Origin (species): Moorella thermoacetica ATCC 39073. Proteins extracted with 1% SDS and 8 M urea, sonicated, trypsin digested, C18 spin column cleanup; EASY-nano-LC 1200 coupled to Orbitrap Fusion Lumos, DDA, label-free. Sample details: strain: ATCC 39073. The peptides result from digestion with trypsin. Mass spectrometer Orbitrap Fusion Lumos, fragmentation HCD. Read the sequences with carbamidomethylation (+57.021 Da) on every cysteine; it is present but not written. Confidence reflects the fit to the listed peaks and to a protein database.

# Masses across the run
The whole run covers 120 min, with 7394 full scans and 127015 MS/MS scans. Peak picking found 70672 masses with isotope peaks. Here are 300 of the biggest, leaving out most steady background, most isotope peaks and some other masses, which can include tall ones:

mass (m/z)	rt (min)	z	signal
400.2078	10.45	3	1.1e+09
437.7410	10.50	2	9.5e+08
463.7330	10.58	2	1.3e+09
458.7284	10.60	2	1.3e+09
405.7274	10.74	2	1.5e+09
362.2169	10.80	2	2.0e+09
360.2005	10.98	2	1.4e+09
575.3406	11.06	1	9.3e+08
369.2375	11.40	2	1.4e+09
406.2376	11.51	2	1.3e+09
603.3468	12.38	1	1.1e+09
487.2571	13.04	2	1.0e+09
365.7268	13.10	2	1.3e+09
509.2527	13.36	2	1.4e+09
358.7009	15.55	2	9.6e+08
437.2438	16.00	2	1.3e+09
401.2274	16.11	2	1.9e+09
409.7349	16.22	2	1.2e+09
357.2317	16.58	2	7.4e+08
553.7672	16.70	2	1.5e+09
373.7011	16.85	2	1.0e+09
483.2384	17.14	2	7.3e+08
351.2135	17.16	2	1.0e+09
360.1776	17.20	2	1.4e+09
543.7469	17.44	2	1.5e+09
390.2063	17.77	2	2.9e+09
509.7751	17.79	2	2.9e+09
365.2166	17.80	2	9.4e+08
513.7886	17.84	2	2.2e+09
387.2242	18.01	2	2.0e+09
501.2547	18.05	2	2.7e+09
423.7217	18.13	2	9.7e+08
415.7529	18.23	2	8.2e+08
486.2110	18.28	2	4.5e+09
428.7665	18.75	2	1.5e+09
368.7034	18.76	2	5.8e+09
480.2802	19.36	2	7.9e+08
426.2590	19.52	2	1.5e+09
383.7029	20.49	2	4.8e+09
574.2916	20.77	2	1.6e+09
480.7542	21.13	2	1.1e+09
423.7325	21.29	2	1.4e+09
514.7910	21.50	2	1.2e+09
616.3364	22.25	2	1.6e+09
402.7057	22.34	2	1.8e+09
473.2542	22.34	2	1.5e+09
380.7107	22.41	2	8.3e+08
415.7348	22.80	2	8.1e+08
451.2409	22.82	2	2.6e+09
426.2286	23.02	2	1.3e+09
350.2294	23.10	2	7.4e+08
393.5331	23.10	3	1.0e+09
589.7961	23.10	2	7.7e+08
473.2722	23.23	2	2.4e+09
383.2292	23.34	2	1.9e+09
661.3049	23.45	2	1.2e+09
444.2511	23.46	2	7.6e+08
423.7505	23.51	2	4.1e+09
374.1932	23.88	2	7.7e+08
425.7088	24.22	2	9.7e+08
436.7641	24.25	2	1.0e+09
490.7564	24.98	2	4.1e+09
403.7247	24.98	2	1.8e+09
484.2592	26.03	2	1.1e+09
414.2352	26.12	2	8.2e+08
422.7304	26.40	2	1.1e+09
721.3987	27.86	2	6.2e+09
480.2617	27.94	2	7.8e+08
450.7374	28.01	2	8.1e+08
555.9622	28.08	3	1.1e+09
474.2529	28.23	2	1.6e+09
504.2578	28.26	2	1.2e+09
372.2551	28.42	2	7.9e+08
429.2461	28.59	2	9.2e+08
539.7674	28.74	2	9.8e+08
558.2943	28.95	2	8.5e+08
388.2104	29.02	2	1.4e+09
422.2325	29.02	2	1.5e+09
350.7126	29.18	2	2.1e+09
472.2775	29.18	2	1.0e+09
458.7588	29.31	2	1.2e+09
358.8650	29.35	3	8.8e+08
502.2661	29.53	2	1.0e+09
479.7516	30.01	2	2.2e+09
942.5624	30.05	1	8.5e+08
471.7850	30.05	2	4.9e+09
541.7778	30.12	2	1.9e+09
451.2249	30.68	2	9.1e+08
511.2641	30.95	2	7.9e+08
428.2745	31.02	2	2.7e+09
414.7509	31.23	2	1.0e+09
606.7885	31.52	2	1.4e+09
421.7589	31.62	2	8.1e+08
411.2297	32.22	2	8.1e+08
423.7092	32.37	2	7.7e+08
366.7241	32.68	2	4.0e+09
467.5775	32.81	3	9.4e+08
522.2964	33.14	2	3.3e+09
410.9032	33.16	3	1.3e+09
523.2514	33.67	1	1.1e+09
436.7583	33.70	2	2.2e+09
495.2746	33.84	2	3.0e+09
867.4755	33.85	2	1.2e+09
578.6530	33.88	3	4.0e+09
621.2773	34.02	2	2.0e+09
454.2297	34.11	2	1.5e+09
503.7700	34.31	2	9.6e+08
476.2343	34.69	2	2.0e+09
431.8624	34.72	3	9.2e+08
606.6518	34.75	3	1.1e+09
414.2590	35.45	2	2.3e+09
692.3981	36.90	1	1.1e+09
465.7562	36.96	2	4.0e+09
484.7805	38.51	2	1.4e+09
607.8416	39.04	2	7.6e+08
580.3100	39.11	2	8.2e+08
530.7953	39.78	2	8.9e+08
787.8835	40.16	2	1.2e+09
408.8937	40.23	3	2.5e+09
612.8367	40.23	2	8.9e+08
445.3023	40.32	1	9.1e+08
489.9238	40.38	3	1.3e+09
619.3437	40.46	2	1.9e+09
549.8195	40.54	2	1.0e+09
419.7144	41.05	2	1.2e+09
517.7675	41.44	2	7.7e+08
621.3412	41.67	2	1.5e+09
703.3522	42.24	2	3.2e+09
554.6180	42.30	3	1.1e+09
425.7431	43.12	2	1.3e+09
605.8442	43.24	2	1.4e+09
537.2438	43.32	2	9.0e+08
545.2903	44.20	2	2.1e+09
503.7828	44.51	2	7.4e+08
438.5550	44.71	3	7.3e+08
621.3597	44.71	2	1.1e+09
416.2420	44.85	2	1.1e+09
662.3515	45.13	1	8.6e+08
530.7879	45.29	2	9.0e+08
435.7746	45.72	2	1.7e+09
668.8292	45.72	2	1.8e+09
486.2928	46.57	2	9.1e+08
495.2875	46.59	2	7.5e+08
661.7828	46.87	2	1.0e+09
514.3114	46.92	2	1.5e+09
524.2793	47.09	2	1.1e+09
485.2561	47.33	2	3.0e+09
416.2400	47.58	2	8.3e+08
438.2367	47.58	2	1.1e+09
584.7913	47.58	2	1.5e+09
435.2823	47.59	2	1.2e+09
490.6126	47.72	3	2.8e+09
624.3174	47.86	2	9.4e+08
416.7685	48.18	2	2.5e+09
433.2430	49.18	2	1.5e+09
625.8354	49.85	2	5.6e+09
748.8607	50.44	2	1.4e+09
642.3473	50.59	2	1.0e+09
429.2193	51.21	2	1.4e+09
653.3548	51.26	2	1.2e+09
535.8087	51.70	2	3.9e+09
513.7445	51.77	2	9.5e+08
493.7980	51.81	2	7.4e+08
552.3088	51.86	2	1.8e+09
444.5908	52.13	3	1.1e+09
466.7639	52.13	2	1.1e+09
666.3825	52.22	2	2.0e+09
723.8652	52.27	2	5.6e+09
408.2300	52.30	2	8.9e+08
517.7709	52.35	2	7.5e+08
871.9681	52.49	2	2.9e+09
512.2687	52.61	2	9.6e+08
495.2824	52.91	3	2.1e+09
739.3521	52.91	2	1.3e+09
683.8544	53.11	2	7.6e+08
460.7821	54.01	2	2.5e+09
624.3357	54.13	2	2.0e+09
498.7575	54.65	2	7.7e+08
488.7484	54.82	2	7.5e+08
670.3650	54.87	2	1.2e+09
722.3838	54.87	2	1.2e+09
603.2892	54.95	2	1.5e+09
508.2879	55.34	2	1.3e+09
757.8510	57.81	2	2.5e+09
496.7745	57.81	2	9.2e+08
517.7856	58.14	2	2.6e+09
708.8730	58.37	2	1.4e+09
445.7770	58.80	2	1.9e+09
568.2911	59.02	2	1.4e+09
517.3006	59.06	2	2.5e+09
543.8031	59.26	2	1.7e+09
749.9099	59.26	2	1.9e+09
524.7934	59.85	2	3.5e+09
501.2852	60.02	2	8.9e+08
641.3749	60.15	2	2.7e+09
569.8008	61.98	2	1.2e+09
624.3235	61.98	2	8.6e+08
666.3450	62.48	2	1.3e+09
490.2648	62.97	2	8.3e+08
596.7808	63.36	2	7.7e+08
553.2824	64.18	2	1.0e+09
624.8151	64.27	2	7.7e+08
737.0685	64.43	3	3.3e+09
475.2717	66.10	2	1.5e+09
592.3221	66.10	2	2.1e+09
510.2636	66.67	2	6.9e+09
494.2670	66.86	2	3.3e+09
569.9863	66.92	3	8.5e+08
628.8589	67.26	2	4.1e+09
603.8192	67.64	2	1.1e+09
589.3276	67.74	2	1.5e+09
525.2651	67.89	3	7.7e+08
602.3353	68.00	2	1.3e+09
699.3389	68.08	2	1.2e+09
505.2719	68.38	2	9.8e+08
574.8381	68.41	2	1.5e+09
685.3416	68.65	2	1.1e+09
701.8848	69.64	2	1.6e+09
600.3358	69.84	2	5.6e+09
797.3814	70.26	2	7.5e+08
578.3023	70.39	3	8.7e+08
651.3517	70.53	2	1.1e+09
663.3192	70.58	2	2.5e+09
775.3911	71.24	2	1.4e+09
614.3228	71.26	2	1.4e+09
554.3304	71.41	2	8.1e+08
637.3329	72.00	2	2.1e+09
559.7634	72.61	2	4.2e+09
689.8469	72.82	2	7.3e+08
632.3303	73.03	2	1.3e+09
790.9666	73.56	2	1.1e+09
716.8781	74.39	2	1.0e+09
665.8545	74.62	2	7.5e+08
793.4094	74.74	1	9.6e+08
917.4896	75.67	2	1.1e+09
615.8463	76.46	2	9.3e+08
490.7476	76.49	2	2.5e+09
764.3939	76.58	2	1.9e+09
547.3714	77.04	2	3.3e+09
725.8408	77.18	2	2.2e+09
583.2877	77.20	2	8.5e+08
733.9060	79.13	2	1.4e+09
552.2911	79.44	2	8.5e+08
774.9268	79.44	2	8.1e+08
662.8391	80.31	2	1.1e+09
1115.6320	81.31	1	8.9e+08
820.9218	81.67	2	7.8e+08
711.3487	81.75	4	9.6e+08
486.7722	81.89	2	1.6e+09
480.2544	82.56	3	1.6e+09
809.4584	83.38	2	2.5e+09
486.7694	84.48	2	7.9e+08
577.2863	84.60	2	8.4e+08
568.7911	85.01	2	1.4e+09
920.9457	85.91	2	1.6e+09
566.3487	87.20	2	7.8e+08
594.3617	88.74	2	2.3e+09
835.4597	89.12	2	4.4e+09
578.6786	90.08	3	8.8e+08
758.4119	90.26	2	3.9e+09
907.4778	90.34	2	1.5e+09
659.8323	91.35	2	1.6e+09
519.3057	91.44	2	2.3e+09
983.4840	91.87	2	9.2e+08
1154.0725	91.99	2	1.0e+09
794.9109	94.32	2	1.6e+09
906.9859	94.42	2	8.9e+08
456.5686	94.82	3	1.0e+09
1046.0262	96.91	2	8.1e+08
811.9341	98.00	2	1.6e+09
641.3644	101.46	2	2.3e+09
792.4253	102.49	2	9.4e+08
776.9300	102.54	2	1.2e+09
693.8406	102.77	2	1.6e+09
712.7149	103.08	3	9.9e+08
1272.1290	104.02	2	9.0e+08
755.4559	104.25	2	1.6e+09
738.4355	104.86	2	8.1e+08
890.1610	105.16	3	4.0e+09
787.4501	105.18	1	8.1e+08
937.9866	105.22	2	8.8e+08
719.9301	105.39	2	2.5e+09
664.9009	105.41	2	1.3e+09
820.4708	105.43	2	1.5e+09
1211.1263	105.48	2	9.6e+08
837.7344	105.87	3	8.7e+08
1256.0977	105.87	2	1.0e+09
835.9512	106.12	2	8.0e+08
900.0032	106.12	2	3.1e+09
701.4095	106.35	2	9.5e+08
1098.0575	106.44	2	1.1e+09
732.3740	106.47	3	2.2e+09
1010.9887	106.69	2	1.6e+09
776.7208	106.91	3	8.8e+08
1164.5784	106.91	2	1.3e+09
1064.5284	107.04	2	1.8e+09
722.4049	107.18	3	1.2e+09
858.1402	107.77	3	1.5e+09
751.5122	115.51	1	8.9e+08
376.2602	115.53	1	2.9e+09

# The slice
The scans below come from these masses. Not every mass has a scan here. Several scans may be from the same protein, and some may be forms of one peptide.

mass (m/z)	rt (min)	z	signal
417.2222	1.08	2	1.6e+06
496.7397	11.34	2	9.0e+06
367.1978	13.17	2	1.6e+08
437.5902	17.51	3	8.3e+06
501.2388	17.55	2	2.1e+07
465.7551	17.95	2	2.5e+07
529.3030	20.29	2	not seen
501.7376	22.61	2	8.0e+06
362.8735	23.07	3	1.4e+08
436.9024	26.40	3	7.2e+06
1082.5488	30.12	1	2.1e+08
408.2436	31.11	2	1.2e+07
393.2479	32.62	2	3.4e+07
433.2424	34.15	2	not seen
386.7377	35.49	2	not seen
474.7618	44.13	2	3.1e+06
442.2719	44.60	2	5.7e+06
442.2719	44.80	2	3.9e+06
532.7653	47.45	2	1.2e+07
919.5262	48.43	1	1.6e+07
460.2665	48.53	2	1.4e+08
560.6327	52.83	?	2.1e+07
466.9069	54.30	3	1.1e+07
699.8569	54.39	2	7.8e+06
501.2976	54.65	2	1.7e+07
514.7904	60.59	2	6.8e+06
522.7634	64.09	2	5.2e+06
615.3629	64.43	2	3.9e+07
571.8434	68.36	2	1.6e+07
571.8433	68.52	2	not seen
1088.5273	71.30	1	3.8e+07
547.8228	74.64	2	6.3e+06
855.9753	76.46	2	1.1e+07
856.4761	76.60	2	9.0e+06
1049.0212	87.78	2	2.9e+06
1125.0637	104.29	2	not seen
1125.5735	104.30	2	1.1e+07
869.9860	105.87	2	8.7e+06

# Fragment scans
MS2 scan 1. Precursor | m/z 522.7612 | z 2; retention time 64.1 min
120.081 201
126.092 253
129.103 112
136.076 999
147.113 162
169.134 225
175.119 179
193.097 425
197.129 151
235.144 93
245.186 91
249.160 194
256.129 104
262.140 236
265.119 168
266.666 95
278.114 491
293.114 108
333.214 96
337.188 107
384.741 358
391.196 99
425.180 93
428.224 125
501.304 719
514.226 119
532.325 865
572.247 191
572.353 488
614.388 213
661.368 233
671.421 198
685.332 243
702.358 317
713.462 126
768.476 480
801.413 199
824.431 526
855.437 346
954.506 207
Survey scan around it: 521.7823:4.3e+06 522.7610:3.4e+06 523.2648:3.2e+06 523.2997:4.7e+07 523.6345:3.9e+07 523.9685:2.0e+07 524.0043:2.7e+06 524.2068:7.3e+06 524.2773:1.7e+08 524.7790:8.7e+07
Peaks accounted for:
- 175.119: y1
- 532.325: y4
- 266.666: y4^2
- 661.368: y5
- 824.431: y6
- 193.097: a2
- 120.081: imm(F)
- 136.076: imm(Y)
First choice: GYYEPFIR - 0.99
Protein: Ferrous iron transport protein B (Moth_1182, Q2RJ93)

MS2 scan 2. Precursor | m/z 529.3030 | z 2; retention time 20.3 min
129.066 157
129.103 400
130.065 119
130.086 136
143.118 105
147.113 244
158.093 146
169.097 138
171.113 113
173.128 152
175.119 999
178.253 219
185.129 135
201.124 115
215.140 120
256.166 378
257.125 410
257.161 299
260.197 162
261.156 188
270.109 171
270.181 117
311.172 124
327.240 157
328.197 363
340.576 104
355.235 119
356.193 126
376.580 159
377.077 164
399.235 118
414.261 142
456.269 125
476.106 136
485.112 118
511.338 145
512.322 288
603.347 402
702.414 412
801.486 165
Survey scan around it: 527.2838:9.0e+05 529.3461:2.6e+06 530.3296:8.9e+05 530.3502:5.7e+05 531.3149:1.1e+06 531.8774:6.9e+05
Peaks accounted for:
- 147.113: y1
- 261.156: y2
- 603.347: y6
- 702.414: y7
- 801.486: y8
- 129.066: b2
- 257.125: b3
- 356.193: b4
- 129.103: y1-H2O
- 130.086: y1-NH3
- 456.269: y9-H2O^2
- 328.197: a4
- 256.166: internal VVG
First choice: GAQVVGATINK - 0.99
Protein: Copper-exporting P-type ATPase (Moth_1994, Q2RGZ9)

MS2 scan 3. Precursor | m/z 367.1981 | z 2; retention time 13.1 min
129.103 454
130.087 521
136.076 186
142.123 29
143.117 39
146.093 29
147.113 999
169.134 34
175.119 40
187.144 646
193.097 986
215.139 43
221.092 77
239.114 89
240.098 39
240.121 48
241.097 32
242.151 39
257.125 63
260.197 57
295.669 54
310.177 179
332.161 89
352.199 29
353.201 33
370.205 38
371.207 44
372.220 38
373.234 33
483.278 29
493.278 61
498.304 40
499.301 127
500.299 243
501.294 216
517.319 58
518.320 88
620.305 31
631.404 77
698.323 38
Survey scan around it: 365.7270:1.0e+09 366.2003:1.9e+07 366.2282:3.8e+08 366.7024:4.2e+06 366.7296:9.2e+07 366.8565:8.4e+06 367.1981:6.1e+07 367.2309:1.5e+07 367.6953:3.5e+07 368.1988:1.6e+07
Peaks accounted for:
- 147.113: y1
- 620.305: y6
- 129.103: y1-H2O
- 130.087: y1-NH3
First choice: LAAMAEK - 0.85 / something else - 0.15
Protein: Copper-exporting P-type ATPase (Moth_1994, Q2RGZ9)

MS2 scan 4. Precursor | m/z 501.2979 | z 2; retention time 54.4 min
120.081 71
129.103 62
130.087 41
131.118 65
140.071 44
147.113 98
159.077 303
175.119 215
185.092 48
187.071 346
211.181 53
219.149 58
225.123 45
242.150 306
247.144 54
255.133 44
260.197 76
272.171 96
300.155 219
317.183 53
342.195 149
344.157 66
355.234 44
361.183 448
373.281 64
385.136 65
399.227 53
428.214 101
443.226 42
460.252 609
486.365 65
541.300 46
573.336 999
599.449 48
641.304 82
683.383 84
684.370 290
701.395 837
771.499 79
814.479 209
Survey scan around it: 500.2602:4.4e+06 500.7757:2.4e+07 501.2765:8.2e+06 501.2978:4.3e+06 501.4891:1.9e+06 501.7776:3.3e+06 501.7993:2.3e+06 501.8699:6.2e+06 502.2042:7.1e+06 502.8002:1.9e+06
Peaks accounted for:
- 147.113: y1
- 260.197: y2
- 373.281: y3
- 486.365: y4
- 599.449: y5
- 771.499: y7
- 129.103: y1-H2O
- 130.087: y1-NH3
- 385.136: b4-H2O
First choice: ETGDIILIK - 0.90
Protein: Copper-exporting P-type ATPase (Moth_1994, Q2RGZ9)
Probable co-eluting peptide: DALQLVGER/2 at m/z 500.78, with y1 175.119, b2 187.071, b3 300.155, y3 361.183, b4 428.214, y4 460.252, b5 541.300, y5 573.336, y6 701.395, y7 814.479

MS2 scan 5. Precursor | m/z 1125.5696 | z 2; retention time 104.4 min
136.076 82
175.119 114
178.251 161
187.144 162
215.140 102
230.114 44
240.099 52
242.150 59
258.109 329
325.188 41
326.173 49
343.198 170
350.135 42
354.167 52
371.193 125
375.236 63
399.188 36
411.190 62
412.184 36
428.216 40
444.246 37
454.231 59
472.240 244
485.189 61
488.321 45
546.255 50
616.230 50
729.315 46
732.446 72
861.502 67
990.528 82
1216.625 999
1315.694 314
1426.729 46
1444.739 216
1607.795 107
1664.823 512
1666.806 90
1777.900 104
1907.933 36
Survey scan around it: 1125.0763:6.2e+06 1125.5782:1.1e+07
Peaks accounted for:
- 175.119: y1
- 375.236: y3
- 488.321: y4
- 732.446: y6
- 990.528: y8
- 1216.625: y10
- 1315.694: y11
- 1444.739: y12
- 1607.795: y13
- 1664.823: y14
- 1777.900: y15
- 215.140: b2
- 343.198: b3
- 472.240: b4
- 1426.729: y12-H2O
- 325.188: b3-H2O
- 326.173: b3-NH3
- 454.231: b4-H2O
- 187.144: a2
- 444.246: a4
- 230.114: internal QE-CO
- 240.099: internal QE-H2O
- 242.150: internal IQ
- 258.109: internal QE
- 350.135: internal GYE
- 371.193: internal IQE
- 428.216: internal QEIG
- 485.189: internal PEEE
- 616.230: internal PEEEM
- 729.315: internal PEEEML
- 136.076: imm(Y)
First choice: TIQEIGYEVPEEEMLLTVR picked at isotope +1 - 0.99
Protein: Copper-exporting P-type ATPase (Moth_1994, Q2RGZ9)

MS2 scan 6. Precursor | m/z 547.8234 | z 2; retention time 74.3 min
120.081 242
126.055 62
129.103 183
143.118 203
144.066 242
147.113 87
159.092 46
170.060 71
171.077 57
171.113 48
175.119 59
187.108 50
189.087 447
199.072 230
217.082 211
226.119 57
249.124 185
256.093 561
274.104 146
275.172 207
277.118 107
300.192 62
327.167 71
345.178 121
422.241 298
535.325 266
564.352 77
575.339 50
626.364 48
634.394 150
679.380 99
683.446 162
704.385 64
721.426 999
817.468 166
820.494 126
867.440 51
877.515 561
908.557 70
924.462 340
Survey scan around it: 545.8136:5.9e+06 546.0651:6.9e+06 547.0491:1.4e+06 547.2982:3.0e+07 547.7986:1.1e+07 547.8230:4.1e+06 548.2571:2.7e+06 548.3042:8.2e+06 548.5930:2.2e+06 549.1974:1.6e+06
Peaks accounted for:
- 147.113: y1
- 683.446: y6
- 908.557: y8
- 129.103: y1-H2O
- 159.092: imm(W)
First choice: WPQPVNILK - 0.90
Protein: Ferrous iron transport protein B (Moth_1182, Q2RJ93)
Probable co-eluting peptide: DTGVSVLFGAK/2 at m/z 547.30, with b2 217.082, b3 274.104, y3 275.172, y4 422.241, y5 535.325, y6 634.394, y7 721.426, y8 820.494, y9 877.515

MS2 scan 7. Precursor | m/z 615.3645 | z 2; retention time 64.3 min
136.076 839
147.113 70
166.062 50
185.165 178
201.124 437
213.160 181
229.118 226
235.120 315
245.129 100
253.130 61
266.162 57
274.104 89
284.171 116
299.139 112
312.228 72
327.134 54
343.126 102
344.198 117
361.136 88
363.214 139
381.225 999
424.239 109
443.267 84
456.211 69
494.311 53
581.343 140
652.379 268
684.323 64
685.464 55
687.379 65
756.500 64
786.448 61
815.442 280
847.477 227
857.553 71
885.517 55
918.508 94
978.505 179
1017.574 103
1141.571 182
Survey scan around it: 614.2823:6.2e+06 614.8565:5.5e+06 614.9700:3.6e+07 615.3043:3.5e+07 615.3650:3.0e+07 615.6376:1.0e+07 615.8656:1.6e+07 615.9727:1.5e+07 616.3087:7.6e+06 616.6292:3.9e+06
Peaks accounted for:
- 147.113: y1
- 685.464: y6
- 756.500: y7
- 857.553: y8
- 456.211: b5-H2O
First choice: VGSETALAQIIK - 0.85 / something else - 0.15
Protein: Copper-exporting P-type ATPase (Moth_1994, Q2RGZ9)
Probable co-eluting peptide: VETGDSIYYYASIPHK/3 at m/z 614.97, with b2 229.118, y2 284.171, y3 381.225, y4 494.311, y5 581.343, y6 652.379, y7 815.442, y8 978.505, y9 1141.571

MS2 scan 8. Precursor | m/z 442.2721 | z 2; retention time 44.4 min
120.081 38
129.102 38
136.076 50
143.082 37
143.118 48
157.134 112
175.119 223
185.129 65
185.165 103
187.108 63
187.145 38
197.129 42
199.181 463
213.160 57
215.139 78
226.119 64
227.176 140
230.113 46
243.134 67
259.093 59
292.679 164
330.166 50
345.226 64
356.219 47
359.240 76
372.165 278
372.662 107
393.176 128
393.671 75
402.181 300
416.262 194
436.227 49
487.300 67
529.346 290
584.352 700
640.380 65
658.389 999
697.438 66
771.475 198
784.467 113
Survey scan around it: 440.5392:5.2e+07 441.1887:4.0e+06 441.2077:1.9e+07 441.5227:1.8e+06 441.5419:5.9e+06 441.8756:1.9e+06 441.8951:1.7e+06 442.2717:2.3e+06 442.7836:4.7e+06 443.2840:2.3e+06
Peaks accounted for:
- 175.119: y1
- 359.240: y3
- 487.300: y4
- 584.352: y5
- 292.679: y5^2
- 697.438: y6
- 784.467: y7
- 187.108: b2
First choice: VSIPQIAR - 0.99
Protein: Copper-exporting P-type ATPase (Moth_1994, Q2RGZ9)
Probable co-eluting peptide: IIEIAAVR/2 at m/z 442.78, with b2 227.176, y3 345.226, b3 356.219, y4 416.262, y5 529.346, y6 658.389, y7 771.475

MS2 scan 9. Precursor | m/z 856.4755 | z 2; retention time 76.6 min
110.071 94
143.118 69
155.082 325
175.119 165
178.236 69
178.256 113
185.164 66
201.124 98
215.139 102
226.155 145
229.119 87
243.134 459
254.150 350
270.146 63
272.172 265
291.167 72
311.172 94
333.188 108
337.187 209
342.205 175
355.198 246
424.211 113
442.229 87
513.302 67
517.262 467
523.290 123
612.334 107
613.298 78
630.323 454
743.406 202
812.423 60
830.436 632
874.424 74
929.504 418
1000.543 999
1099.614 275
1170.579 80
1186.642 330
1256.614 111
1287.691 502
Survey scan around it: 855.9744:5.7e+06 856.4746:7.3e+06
Peaks accounted for:
- 175.119: y1
- 333.188: y3
- 630.323: y6
- 743.406: y7
- 830.436: y8
- 929.504: y9
- 1000.543: y10
- 1099.614: y11
- 1186.642: y12
- 1287.691: y13
- 612.334: b7
- 613.298: y6-NH3
- 812.423: y8-H2O
- 143.118: a2
- 155.082: internal PG
- 201.124: internal VT
- 254.150: internal PGV
- 355.198: internal PGVT
- 442.229: internal PGVTS
First choice: GIPGVTSVAVSLPAESAR picked at isotope +1 - 0.99
Protein: Copper-exporting P-type ATPase (Moth_1994, Q2RGZ9)

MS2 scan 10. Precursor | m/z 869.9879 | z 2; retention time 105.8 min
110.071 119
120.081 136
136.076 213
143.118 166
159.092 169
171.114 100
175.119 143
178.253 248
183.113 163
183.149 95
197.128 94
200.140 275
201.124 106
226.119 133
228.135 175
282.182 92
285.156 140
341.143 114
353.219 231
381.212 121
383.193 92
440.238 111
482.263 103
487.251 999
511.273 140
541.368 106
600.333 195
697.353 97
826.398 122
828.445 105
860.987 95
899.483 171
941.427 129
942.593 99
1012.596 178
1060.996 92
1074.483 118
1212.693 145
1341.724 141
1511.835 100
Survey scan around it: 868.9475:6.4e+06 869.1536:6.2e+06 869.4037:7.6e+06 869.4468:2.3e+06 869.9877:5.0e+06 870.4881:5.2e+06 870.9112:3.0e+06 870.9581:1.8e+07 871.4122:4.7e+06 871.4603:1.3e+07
Peaks accounted for:
- 487.251: y4
- 600.333: y5
- 828.445: y7
- 899.483: y8
- 1212.693: y11
- 1341.724: y12
- 1511.835: y14
- 228.135: b2
- 285.156: b3
- 381.212: b4-NH3
- 200.140: a2
- 860.987: precursor-H2O^2
- 143.118: internal GI-CO
- 171.114: internal GI
- 183.113: internal TV-H2O
- 201.124: internal TV
- 226.119: internal PQ
- 341.143: internal PQD
First choice: QVGIETVLAEVLPQDK - 0.99
Protein: Copper-exporting P-type ATPase (Moth_1994, Q2RGZ9)

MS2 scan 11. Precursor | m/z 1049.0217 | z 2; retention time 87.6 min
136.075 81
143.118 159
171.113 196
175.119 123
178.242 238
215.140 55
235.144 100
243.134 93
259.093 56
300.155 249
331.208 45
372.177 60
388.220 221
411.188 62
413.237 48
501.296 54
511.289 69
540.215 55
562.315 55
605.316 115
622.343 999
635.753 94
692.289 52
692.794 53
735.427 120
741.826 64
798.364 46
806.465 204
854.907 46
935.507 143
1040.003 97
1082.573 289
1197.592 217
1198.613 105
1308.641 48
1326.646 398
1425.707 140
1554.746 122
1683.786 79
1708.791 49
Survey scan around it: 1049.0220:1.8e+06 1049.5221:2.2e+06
Peaks accounted for:
- 175.119: y1
- 331.208: y3
- 622.343: y6
- 735.427: y7
- 806.465: y8
- 935.507: y9
- 1082.573: y10
- 1197.592: y11
- 1326.646: y12
- 1425.707: y13
- 1554.746: y14
- 1683.786: y15
- 171.113: b2
- 300.155: b3
- 413.237: b4
- 605.316: y6-NH3
- 1308.641: y12-H2O
- 143.118: a2
- 1040.003: precursor-NH3^2
- 215.140: internal LE-CO
- 243.134: internal LE
- 259.093: internal EE
- 372.177: internal ELE
First choice: GLELEEVEDFEAIPGHGVR picked at isotope +1 - 0.99
Protein: Copper-exporting P-type ATPase (Moth_1994, Q2RGZ9)

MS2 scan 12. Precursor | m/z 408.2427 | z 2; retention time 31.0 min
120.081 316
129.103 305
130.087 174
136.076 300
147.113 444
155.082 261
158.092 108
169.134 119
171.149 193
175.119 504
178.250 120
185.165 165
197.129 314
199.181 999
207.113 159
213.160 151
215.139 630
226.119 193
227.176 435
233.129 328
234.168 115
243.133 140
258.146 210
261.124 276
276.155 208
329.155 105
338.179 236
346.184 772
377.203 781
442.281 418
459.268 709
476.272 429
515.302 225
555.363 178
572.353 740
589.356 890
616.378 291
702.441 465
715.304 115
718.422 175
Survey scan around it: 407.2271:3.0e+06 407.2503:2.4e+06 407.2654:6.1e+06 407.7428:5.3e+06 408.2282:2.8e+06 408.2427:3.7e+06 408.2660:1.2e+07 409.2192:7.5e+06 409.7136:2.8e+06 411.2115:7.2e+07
Peaks accounted for:
- 175.119: y1
- 346.184: y3
- 459.268: y4
- 572.353: y5
- 243.133: b2
- 158.092: y1-NH3
- 329.155: y3-NH3
- 215.139: a2
First choice: EILLGNR picked at isotope +1 - 0.98
Protein: Copper-exporting P-type ATPase (Moth_1994, Q2RGZ9)

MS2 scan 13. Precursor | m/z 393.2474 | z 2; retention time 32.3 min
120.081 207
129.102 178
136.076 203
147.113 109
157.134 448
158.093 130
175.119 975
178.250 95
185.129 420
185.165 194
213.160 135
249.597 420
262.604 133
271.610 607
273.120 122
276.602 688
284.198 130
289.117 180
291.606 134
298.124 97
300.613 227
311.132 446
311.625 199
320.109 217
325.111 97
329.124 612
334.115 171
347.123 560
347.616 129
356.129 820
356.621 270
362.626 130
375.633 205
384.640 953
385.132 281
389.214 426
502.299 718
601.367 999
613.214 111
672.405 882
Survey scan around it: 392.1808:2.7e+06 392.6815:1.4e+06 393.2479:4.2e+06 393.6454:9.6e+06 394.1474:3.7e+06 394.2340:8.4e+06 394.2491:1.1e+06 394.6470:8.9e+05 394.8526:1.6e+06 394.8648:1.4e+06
Peaks accounted for:
- 175.119: y1
- 389.214: y3
- 502.299: y4
- 601.367: y5
- 672.405: y6
- 185.129: b2
- 284.198: b3
- 158.093: y1-NH3
- 273.120: y2-NH3
- 157.134: a2
First choice: IAVLVDR - 0.99
Protein: Ferrous iron transport protein B (Moth_1182, Q2RJ93)

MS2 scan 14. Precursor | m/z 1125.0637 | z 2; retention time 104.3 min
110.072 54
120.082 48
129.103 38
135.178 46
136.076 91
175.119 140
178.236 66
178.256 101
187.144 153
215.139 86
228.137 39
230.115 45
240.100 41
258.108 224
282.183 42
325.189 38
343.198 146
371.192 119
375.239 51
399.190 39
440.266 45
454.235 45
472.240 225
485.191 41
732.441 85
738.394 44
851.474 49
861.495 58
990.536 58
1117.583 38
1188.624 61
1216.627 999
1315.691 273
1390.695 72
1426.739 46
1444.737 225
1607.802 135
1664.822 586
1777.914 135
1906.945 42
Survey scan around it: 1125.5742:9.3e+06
Peaks accounted for:
- 175.119: y1
- 375.239: y3
- 732.441: y6
- 861.495: y7
- 990.536: y8
- 1216.627: y10
- 1315.691: y11
- 1444.737: y12
- 1607.802: y13
- 1664.822: y14
- 1777.914: y15
- 1906.945: y16
- 215.139: b2
- 343.198: b3
- 472.240: b4
- 1426.739: y12-H2O
- 325.189: b3-H2O
- 454.235: b4-H2O
- 187.144: a2
- 230.115: internal QE-CO
- 240.100: internal QE-H2O
- 258.108: internal QE
- 371.192: internal IQE
- 485.191: internal PEEE
- 136.076: imm(Y)
First choice: TIQEIGYEVPEEEMLLTVR - 0.90
Protein: Copper-exporting P-type ATPase (Moth_1994, Q2RGZ9)

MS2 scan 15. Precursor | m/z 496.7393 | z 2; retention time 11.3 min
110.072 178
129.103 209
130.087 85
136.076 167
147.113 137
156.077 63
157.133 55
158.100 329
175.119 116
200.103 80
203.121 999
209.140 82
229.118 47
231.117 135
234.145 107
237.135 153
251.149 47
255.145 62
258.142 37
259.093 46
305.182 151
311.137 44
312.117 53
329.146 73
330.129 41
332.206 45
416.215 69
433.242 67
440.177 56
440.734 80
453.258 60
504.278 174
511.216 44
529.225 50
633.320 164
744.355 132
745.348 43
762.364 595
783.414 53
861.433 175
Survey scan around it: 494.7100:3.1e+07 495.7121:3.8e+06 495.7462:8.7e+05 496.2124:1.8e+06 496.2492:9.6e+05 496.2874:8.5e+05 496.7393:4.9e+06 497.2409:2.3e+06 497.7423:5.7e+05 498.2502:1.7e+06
Peaks accounted for:
- 147.113: y1
- 234.145: y2
- 305.182: y3
- 433.242: y4
- 504.278: y5
- 633.320: y6
- 762.364: y7
- 861.433: y8
- 231.117: b2
- 129.103: y1-H2O
- 130.087: y1-NH3
- 416.215: y4-NH3
- 744.355: y7-H2O
- 203.121: a2
- 200.103: internal AQ
- 229.118: internal VE
- 259.093: internal EE
- 311.137: internal EAQ-H2O
- 312.117: internal EEA-H2O
- 329.146: internal EAQ
- 330.129: internal EEA
First choice: MVEEAQASK - 0.99
Protein: Copper-exporting P-type ATPase (Moth_1994, Q2RGZ9)

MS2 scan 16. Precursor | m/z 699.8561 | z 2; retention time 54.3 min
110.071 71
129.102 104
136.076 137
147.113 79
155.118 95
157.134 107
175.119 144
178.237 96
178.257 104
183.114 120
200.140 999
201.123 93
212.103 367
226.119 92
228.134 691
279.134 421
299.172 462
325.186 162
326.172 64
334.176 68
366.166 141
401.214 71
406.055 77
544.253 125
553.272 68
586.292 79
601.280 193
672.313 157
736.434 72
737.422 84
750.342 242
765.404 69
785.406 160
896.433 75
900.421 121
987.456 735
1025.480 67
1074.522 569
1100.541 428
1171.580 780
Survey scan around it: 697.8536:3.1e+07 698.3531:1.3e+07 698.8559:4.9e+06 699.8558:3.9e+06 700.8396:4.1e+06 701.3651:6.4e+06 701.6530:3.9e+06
Peaks accounted for:
- 147.113: y1
- 544.253: y4
- 601.280: y5
- 672.313: y6
- 785.406: y7
- 900.421: y8
- 987.456: y9
- 1100.541: y10
- 1171.580: y11
- 586.292: y11^2
- 228.134: b2
- 299.172: b3
- 129.102: y1-H2O
- 553.272: b11-H2O^2
- 200.140: a2
- 183.114: internal IS-H2O
- 201.123: internal IS
- 110.071: imm(H)
First choice: NIAISDLAGHMEK - 0.99
Protein: Copper-exporting P-type ATPase (Moth_1994, Q2RGZ9)

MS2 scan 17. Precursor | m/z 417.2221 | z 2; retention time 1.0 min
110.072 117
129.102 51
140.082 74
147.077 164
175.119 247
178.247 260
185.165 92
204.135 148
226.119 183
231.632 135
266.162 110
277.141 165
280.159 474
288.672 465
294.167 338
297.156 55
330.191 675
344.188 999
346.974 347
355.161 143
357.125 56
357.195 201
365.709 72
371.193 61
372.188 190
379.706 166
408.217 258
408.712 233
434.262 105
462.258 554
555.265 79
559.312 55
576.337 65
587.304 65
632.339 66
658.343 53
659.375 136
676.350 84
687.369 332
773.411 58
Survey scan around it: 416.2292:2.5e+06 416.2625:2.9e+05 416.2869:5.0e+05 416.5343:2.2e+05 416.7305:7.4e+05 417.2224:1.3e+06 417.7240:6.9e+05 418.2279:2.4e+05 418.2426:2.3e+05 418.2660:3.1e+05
Peaks accounted for:
- 147.077: y2
- 372.188: y4
- 294.167: b2
- 462.258: b4
- 231.632: b4^2
- 559.312: b5
- 280.159: b5^2
- 687.369: b6
- 344.188: b6^2
- 379.706: b7^2
- 355.161: y4-NH3
- 277.141: b2-NH3
- 371.193: b7-NH3^2
- 434.262: a4
- 659.375: a6
- 408.217: precursor-H2O^2
- 408.712: precursor-NH3^2
- 226.119: internal PQ
- 297.156: internal APQ
- 110.072: imm(H)
First choice: HRPAPQAG - 0.98
Protein: Copper-exporting P-type ATPase (Moth_1994, Q2RGZ9)

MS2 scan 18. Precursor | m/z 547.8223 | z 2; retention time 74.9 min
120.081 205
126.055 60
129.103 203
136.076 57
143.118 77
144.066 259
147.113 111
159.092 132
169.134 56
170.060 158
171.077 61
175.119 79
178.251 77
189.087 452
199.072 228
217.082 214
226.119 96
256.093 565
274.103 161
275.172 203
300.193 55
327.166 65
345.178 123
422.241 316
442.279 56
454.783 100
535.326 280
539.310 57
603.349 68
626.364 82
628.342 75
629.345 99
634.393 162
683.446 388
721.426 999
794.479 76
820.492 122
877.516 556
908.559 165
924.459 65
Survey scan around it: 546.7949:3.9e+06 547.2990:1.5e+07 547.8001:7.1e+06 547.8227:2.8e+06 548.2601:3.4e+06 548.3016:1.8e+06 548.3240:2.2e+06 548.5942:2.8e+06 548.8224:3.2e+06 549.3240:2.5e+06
The same precursor as scan 6. The peaks in common include scan 6's y1, y6 and y8.
Peaks accounted for:
- 147.113: y1
- 683.446: y6
- 908.559: y8
- 454.783: y8^2
- 129.103: y1-H2O
- 794.479: y7-NH3
- 539.310: precursor-NH3^2
- 159.092: imm(W)
First choice: WPQPVNILK - 0.90
Protein: Ferrous iron transport protein B (Moth_1182, Q2RJ93)
Probable co-eluting peptide: DTGVSVLFGAK/2 at m/z 547.30, with b2 217.082, b3 274.103, y3 275.172, y4 422.241, y5 535.326, y6 634.393, y7 721.426, y8 820.492, y9 877.516

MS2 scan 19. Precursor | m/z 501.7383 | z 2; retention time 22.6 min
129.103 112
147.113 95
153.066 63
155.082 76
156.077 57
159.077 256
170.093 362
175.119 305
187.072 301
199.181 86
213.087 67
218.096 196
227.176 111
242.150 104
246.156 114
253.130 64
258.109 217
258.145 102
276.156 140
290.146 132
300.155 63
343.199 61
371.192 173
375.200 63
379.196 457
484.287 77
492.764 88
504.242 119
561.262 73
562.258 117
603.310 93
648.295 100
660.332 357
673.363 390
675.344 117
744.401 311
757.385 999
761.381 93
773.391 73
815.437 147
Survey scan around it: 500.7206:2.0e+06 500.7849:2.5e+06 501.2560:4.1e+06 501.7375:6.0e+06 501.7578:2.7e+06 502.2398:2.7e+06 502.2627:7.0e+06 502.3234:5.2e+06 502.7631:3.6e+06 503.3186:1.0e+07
Peaks accounted for:
- 175.119: y1
- 246.156: y2
- 375.200: y3
- 504.242: y4
- 603.310: y5
- 660.332: y6
- 757.385: y7
- 379.196: y7^2
- 218.096: a2
First choice: NMPGVEEAR - 0.99
Protein: Copper-exporting P-type ATPase (Moth_1994, Q2RGZ9)
Probable co-eluting peptide: DAAAGDVQVR/2 at m/z 501.25, with b2 187.072, b3 258.109, y6 673.363, y7 744.401, y8 815.437

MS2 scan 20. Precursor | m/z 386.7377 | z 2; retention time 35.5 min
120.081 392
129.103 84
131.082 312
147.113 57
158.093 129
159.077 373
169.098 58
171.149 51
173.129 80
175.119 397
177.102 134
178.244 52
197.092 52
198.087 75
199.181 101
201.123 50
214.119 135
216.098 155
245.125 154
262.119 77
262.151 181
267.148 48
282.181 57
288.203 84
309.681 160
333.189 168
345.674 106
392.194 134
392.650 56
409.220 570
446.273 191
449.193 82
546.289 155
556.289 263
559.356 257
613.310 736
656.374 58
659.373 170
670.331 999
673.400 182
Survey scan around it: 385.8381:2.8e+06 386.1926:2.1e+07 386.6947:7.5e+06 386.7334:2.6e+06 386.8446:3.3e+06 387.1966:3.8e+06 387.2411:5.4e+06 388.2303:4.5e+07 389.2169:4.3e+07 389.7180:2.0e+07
Peaks accounted for:
- 175.119: y1
- 333.189: y3
- 446.273: y4
- 559.356: y5
- 673.400: y6
- 214.119: b2
- 158.093: y1-NH3
- 656.374: y6-NH3
- 197.092: b2-NH3
First choice: VNLLTGR - 0.99
Protein: Copper-exporting P-type ATPase (Moth_1994, Q2RGZ9)
Probable co-eluting peptide: TGGFFSR/2 at m/z 386.19, with b2 159.077, b3 216.098, y2 262.151, y3 409.220, y4 556.289, y5 613.310, y6 670.331

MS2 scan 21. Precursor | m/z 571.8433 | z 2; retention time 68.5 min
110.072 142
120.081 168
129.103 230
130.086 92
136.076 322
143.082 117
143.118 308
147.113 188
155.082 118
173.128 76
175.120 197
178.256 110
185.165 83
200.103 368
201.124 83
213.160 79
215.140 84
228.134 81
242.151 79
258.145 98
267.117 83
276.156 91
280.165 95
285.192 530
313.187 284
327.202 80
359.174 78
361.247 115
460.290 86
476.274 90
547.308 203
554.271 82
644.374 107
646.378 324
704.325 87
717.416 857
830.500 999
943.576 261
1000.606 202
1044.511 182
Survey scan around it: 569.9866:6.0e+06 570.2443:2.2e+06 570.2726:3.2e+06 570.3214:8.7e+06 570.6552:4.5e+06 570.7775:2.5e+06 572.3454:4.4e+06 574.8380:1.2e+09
Peaks accounted for:
- 147.113: y1
- 361.247: y3
- 476.274: y4
- 547.308: y5
- 646.378: y6
- 717.416: y7
- 830.500: y8
- 943.576: y9
- 1000.606: y10
- 143.082: b2
- 200.103: b3
- 313.187: b4
- 129.103: y1-H2O
- 130.086: y1-NH3
- 285.192: a4
- 215.140: internal TL
- 242.151: internal AGI
First choice: AAGIIAVADTLK - 0.99
Protein: Copper-exporting P-type ATPase (Moth_1994, Q2RGZ9)

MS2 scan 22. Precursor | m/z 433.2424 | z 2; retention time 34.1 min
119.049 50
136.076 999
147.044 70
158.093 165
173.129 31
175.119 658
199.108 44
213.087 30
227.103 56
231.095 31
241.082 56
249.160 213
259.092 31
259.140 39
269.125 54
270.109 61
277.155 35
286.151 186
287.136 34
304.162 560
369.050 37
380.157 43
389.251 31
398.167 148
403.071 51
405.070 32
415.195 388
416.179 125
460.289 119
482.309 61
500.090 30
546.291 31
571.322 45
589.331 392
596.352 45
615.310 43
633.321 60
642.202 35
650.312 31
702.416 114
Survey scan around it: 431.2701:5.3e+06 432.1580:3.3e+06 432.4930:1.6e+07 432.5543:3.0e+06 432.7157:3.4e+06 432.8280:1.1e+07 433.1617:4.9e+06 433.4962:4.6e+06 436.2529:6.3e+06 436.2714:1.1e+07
Peaks accounted for:
- 175.119: y1
- 389.251: y3
- 460.289: y4
- 589.331: y5
- 702.416: y6
- 277.155: b2
- 158.093: y1-NH3
- 571.322: y5-H2O
- 249.160: a2
- 136.076: imm(Y)
First choice: YLEAITR - 0.99
Protein: Copper-exporting P-type ATPase (Moth_1994, Q2RGZ9)

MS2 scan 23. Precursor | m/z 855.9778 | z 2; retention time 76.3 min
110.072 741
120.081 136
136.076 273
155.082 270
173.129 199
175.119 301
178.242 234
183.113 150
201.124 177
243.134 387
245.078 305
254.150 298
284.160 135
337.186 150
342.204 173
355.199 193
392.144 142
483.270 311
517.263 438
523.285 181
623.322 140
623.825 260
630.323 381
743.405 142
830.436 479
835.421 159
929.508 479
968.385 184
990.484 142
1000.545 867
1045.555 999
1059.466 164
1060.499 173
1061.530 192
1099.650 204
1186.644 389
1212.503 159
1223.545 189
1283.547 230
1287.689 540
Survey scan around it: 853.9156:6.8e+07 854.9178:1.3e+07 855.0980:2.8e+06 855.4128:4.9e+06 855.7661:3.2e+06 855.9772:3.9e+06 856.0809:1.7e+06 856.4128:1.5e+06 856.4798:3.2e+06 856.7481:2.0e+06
Peaks accounted for:
- 175.119: y1
- 630.323: y6
- 743.405: y7
- 830.436: y8
- 929.508: y9
- 1000.545: y10
- 1186.644: y12
- 1287.689: y13
- 254.150: internal PGV
- 355.199: internal PGVT
First choice: GIPGVTSVAVSLPAESAR - 0.90
Protein: Copper-exporting P-type ATPase (Moth_1994, Q2RGZ9)

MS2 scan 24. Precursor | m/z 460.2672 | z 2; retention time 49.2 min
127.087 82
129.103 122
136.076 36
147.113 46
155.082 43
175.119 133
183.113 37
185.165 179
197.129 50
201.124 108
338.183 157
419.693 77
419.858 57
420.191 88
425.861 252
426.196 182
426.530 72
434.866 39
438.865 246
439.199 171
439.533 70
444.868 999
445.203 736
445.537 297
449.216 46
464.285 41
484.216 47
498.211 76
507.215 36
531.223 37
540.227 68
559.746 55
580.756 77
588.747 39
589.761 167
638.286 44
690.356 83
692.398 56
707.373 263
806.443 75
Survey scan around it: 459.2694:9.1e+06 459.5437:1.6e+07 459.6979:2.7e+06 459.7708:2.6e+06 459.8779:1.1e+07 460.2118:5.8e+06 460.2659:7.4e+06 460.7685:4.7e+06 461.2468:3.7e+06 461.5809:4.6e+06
Peaks accounted for:
- 147.113: y1
- 692.398: y6
- 806.443: y7
- 129.103: y1-H2O
- 338.183: y6-NH3^2
First choice: LNAIVFDK - 0.90
Protein: Copper-exporting P-type ATPase (Moth_1994, Q2RGZ9)

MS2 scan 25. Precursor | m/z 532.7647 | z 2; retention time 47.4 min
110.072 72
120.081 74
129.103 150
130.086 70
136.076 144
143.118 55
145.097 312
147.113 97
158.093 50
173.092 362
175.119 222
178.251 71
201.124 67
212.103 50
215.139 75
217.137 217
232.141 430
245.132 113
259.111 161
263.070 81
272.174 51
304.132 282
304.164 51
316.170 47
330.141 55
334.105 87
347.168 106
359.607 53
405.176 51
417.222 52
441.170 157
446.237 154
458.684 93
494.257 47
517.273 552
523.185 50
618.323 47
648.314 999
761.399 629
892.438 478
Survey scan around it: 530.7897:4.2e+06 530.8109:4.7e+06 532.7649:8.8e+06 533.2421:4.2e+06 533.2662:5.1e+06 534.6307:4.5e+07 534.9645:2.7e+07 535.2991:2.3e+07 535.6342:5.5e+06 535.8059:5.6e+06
Peaks accounted for:
- 175.119: y1
- 232.141: y2
- 347.168: y3
- 446.237: y4
- 517.273: y5
- 648.314: y6
- 761.399: y7
- 892.438: y8
- 173.092: b2
- 304.132: b3
- 158.093: y1-NH3
- 330.141: y3-NH3
- 145.097: a2
- 217.137: internal ML-CO
- 245.132: internal ML
- 316.170: internal AML
First choice: TAMLMAVDGR - 0.99
Protein: Copper-exporting P-type ATPase (Moth_1994, Q2RGZ9)

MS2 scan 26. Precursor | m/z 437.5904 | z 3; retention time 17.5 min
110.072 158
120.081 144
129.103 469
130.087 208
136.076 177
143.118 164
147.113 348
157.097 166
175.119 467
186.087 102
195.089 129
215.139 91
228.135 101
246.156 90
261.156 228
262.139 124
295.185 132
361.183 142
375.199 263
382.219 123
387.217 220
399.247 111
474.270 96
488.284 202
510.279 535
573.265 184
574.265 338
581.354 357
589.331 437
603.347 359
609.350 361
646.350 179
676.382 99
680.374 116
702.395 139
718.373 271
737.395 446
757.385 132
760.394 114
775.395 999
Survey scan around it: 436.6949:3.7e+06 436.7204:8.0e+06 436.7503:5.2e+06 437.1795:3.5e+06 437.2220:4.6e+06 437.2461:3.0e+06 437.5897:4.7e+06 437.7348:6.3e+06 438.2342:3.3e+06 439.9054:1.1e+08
Compared with scan 2, the neutral mass is about 253.16 Da heavier. Recurring here: that scan's y1, y2 and y6. Moved by the same mass: that scan's b2 to 382.219 (b4 here), b3 to 510.279 (b5 here), b4 to 609.350 (b6 here).
Peaks accounted for:
- 147.113: y1
- 261.156: y2
- 603.347: y6
- 382.219: b4
- 510.279: b5
- 609.350: b6
- 129.103: y1-H2O
- 130.087: y1-NH3
- 581.354: a6
- 228.135: internal VGA
First choice: RPGAQVVGATINK - 0.99
Protein: Copper-exporting P-type ATPase (Moth_1994, Q2RGZ9)

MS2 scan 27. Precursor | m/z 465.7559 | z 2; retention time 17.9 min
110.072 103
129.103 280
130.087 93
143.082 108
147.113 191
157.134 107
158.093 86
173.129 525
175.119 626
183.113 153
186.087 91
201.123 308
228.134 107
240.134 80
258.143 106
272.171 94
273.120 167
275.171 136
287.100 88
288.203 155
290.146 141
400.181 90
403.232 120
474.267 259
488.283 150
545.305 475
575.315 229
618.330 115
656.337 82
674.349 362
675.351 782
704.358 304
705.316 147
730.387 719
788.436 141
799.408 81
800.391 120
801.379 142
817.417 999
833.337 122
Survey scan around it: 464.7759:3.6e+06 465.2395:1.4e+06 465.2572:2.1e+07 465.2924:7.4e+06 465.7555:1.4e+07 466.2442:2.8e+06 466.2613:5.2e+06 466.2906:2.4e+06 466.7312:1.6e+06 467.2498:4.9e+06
Peaks accounted for:
- 175.119: y1
- 290.146: y2
- 403.232: y3
- 474.267: y4
- 545.305: y5
- 730.387: y7
- 817.417: y8
- 201.123: b2
- 258.143: b3
- 158.093: y1-NH3
- 273.120: y2-NH3
- 656.337: y6-NH3
- 799.408: y8-H2O
- 800.391: y8-NH3
- 183.113: b2-H2O
- 240.134: b3-H2O
- 173.129: a2
- 143.082: internal AA
- 186.087: internal GQ
First choice: ISGQAALDR - 0.99
Protein: Copper-exporting P-type ATPase (Moth_1994, Q2RGZ9)

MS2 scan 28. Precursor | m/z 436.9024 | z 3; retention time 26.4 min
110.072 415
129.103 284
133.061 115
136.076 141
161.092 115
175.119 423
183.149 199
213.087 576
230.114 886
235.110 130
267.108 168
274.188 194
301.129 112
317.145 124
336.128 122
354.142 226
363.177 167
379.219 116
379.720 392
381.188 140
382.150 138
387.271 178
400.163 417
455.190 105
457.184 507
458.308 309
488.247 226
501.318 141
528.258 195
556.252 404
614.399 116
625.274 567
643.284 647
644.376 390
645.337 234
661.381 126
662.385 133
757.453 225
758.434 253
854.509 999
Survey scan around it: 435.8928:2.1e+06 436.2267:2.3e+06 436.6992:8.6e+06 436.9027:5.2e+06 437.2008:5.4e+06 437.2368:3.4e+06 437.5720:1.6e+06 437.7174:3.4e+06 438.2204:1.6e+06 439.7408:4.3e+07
Peaks accounted for:
- 175.119: y1
- 274.188: y2
- 387.271: y3
- 458.308: y4
- 644.376: y6
- 757.453: y7
- 854.509: y8
- 455.190: b4
- 161.092: a2
- 336.128: internal SEH-H2O
- 354.142: internal SEH
- 110.072: imm(H)
First choice: TSEHPLGEAIVR - 0.99
Protein: Copper-exporting P-type ATPase (Moth_1994, Q2RGZ9)

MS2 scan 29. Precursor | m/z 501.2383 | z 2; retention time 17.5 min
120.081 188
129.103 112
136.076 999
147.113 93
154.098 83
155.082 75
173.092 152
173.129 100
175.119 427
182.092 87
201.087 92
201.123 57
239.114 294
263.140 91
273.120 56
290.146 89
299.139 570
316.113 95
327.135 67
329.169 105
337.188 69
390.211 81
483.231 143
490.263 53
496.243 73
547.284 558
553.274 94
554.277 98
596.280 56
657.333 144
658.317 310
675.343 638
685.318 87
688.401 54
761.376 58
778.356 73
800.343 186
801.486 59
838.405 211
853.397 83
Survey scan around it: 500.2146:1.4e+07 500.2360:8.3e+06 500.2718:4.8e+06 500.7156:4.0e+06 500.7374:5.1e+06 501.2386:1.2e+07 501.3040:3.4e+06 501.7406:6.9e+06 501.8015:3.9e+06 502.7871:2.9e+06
Peaks accounted for:
- 175.119: y1
- 290.146: y2
- 490.263: y4
- 547.284: y5
- 675.343: y6
- 838.405: y7
- 327.135: b2
- 273.120: y2-NH3
- 657.333: y6-H2O
- 658.317: y6-NH3
- 329.169: y6-H2O^2
- 299.139: a2
- 173.129: internal TV-CO
- 201.123: internal TV
- 136.076: imm(Y)
First choice: YYQGTVDR - 0.99
Protein: Copper-exporting P-type ATPase (Moth_1994, Q2RGZ9)

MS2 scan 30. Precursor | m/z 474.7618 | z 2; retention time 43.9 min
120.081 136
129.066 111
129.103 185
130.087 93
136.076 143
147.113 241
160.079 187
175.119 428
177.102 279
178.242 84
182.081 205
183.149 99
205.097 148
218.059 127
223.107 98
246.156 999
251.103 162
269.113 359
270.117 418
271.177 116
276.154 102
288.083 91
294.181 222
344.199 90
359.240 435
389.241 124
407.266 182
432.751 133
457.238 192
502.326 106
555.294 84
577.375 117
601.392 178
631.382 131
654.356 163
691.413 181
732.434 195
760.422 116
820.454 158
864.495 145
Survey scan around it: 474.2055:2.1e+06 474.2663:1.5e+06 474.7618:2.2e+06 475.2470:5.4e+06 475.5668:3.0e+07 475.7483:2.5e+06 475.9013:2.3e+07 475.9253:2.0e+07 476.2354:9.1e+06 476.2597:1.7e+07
Peaks accounted for:
- 147.113: y1
- 294.181: y2
- 407.266: y3
- 577.375: y5
- 691.413: y6
- 820.454: y7
- 129.066: b2
- 129.103: y1-H2O
- 130.087: y1-NH3
- 120.081: imm(F)
First choice: GAENGILFK - 0.99
Protein: Copper-exporting P-type ATPase (Moth_1994, Q2RGZ9)

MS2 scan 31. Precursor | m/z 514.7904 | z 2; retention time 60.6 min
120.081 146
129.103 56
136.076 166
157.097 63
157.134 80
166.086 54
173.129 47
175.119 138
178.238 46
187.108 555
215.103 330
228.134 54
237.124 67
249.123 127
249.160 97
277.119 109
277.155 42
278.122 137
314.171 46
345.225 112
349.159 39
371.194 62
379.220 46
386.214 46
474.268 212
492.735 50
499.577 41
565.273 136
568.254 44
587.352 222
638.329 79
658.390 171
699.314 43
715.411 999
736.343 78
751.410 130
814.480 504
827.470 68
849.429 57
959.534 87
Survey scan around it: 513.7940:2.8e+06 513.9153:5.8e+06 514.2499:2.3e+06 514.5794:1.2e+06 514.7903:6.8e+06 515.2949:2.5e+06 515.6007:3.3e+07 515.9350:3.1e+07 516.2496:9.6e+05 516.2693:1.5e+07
Peaks accounted for:
- 175.119: y1
- 345.225: y3
- 474.268: y4
- 587.352: y5
- 658.390: y6
- 715.411: y7
- 814.480: y8
- 215.103: b2
- 314.171: b3
- 371.194: b4
- 187.108: a2
- 129.103: internal VG-CO
- 157.097: internal VG
- 228.134: internal VGA
First choice: DVVGAIEIGR - 0.99
Protein: Copper-exporting P-type ATPase (Moth_1994, Q2RGZ9)

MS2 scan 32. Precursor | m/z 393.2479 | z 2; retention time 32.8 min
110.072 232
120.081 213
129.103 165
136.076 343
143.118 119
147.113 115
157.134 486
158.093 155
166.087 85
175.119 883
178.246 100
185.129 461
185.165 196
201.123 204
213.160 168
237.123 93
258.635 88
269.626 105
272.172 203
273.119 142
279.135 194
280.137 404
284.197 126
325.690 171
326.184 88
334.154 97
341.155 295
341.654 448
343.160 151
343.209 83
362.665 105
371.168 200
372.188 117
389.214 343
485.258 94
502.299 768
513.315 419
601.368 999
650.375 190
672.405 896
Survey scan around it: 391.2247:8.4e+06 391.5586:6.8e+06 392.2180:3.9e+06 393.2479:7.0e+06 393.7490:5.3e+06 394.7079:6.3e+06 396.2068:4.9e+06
The same precursor as scan 13 and at about the same time. Shared peaks include scan 13's b2, b3, y1, y3, y4, y5 and y6.
Peaks accounted for:
- 175.119: y1
- 389.214: y3
- 502.299: y4
- 601.368: y5
- 672.405: y6
- 185.129: b2
- 284.197: b3
- 158.093: y1-NH3
- 273.119: y2-NH3
- 372.188: y3-NH3
- 157.134: a2
- 185.165: internal VL-CO
- 213.160: internal VL
First choice: IAVLVDR - 0.99
Protein: Ferrous iron transport protein B (Moth_1182, Q2RJ93)

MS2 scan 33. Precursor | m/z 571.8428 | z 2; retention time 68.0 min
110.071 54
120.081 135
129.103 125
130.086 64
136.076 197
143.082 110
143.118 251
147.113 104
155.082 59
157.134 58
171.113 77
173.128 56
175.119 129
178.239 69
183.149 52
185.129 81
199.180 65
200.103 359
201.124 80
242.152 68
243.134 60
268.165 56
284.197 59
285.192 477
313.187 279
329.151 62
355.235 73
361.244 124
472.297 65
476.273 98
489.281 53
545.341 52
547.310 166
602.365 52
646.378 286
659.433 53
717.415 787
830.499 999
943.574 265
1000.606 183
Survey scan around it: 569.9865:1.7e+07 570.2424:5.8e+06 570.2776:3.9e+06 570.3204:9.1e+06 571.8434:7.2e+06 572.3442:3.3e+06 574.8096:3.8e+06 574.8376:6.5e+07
Same precursor as scan 21 and at about the same time. Recurring here: that scan's y3, y4, y5, y6, y7, y8, y9 and y10.
Peaks accounted for:
- 147.113: y1
- 361.244: y3
- 476.273: y4
- 547.310: y5
- 646.378: y6
- 717.415: y7
- 830.499: y8
- 943.574: y9
- 472.297: y9^2
- 1000.606: y10
- 143.082: b2
- 200.103: b3
- 313.187: b4
- 129.103: y1-H2O
- 130.086: y1-NH3
- 285.192: a4
- 143.118: internal GI-CO
- 157.134: internal IA-CO
- 171.113: internal GI
- 185.129: internal IA
- 242.152: internal AGI
- 284.197: internal GII
- 355.235: internal AGII
First choice: AAGIIAVADTLK - 0.99
Protein: Copper-exporting P-type ATPase (Moth_1994, Q2RGZ9)

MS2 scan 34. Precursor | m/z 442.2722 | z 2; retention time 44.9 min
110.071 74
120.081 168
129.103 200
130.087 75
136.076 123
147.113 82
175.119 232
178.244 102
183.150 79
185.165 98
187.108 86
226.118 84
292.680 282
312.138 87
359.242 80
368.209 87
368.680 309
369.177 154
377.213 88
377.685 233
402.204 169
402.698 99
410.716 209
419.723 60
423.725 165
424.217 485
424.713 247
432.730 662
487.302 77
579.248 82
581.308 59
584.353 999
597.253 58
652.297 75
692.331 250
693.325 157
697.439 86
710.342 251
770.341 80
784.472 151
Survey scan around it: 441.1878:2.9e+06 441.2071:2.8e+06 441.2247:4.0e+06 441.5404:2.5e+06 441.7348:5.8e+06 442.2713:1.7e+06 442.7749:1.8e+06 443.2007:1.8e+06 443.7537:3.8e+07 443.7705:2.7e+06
The same precursor as scan 8 and at about the same time. The peaks in common include that scan's b2, y1, y3, y4, y5, y5^2, y6 and y7.
Peaks accounted for:
- 175.119: y1
- 359.242: y3
- 487.302: y4
- 584.353: y5
- 292.680: y5^2
- 697.439: y6
- 784.472: y7
- 187.108: b2
First choice: VSIPQIAR - 0.99
Protein: Copper-exporting P-type ATPase (Moth_1994, Q2RGZ9)

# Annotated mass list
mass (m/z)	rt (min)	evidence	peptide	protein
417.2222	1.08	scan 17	HRPAPQAG	Copper-exporting P-type ATPase (Q2RGZ9)
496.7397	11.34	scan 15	MVEEAQASK	Copper-exporting P-type ATPase (Q2RGZ9)
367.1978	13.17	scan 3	LAAMAEK	Copper-exporting P-type ATPase (Q2RGZ9)
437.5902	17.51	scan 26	RPGAQVVGATINK	Copper-exporting P-type ATPase (Q2RGZ9)
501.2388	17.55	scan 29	YYQGTVDR	Copper-exporting P-type ATPase (Q2RGZ9)
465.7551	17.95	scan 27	ISGQAALDR	Copper-exporting P-type ATPase (Q2RGZ9)
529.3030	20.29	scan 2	GAQVVGATINK	Copper-exporting P-type ATPase (Q2RGZ9)
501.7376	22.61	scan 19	NMPGVEEAR	Copper-exporting P-type ATPase (Q2RGZ9)
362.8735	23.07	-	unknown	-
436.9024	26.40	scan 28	TSEHPLGEAIVR	Copper-exporting P-type ATPase (Q2RGZ9)
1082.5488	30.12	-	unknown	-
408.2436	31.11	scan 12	EILLGNR picked at isotope +1	Copper-exporting P-type ATPase (Q2RGZ9)
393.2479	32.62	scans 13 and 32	IAVLVDR	Ferrous iron transport protein B (Q2RJ93)
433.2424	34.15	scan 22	YLEAITR	Copper-exporting P-type ATPase (Q2RGZ9)
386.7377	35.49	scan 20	VNLLTGR	Copper-exporting P-type ATPase (Q2RGZ9)
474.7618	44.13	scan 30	GAENGILFK	Copper-exporting P-type ATPase (Q2RGZ9)
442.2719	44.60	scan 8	VSIPQIAR	Copper-exporting P-type ATPase (Q2RGZ9)
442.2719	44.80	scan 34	VSIPQIAR	Copper-exporting P-type ATPase (Q2RGZ9)
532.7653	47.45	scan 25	TAMLMAVDGR	Copper-exporting P-type ATPase (Q2RGZ9)
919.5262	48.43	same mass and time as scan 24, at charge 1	LNAIVFDK	Copper-exporting P-type ATPase (Q2RGZ9)
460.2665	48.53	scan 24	LNAIVFDK	Copper-exporting P-type ATPase (Q2RGZ9)
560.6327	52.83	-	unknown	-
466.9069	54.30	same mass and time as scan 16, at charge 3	NIAISDLAGHMEK	Copper-exporting P-type ATPase (Q2RGZ9)
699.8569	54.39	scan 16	NIAISDLAGHMEK	Copper-exporting P-type ATPase (Q2RGZ9)
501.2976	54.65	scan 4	ETGDIILIK	Copper-exporting P-type ATPase (Q2RGZ9)
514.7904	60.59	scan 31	DVVGAIEIGR	Copper-exporting P-type ATPase (Q2RGZ9)
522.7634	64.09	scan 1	GYYEPFIR	Ferrous iron transport protein B (Q2RJ93)
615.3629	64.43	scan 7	VGSETALAQIIK	Copper-exporting P-type ATPase (Q2RGZ9)
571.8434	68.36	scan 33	AAGIIAVADTLK	Copper-exporting P-type ATPase (Q2RGZ9)
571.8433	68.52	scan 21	AAGIIAVADTLK	Copper-exporting P-type ATPase (Q2RGZ9)
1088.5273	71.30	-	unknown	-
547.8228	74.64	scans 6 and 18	WPQPVNILK	Ferrous iron transport protein B (Q2RJ93)
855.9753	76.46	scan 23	GIPGVTSVAVSLPAESAR	Copper-exporting P-type ATPase (Q2RGZ9)
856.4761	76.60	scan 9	GIPGVTSVAVSLPAESAR picked at isotope +1	Copper-exporting P-type ATPase (Q2RGZ9)
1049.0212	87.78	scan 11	GLELEEVEDFEAIPGHGVR picked at isotope +1	Copper-exporting P-type ATPase (Q2RGZ9)
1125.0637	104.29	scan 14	TIQEIGYEVPEEEMLLTVR	Copper-exporting P-type ATPase (Q2RGZ9)
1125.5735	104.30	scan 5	TIQEIGYEVPEEEMLLTVR picked at isotope +1	Copper-exporting P-type ATPase (Q2RGZ9)
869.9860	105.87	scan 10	QVGIETVLAEVLPQDK	Copper-exporting P-type ATPase (Q2RGZ9)

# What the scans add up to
- Scans 1, 6, 13, 18 and 32: 3 peptides of Ferrous iron transport protein B (Moth_1182, Q2RJ93). These scans cover residues 293-300, 358-364 and 472-480 of its 614 residues.
- Scans 2, 3, 4, 5, 7, 8, 9, 10, 11, 12, 14, 15, 16, 17, 19, 20, 21, 22, 23, 24, 25, 26, 27, 28, 29, 30, 31, 33 and 34: 25 peptides of Copper-exporting P-type ATPase (Moth_1994, Q2RGZ9). These scans cover residues 34-49, 59-85, 102-119, 122-129, 147-155, 285-291, 367-379, 390-410, 501-509, 520-527, 555-573, 579-597, 604-610, 617-629, 636-657, 691-706, 751-759, 764-773 and 850-857 of its 857 residues.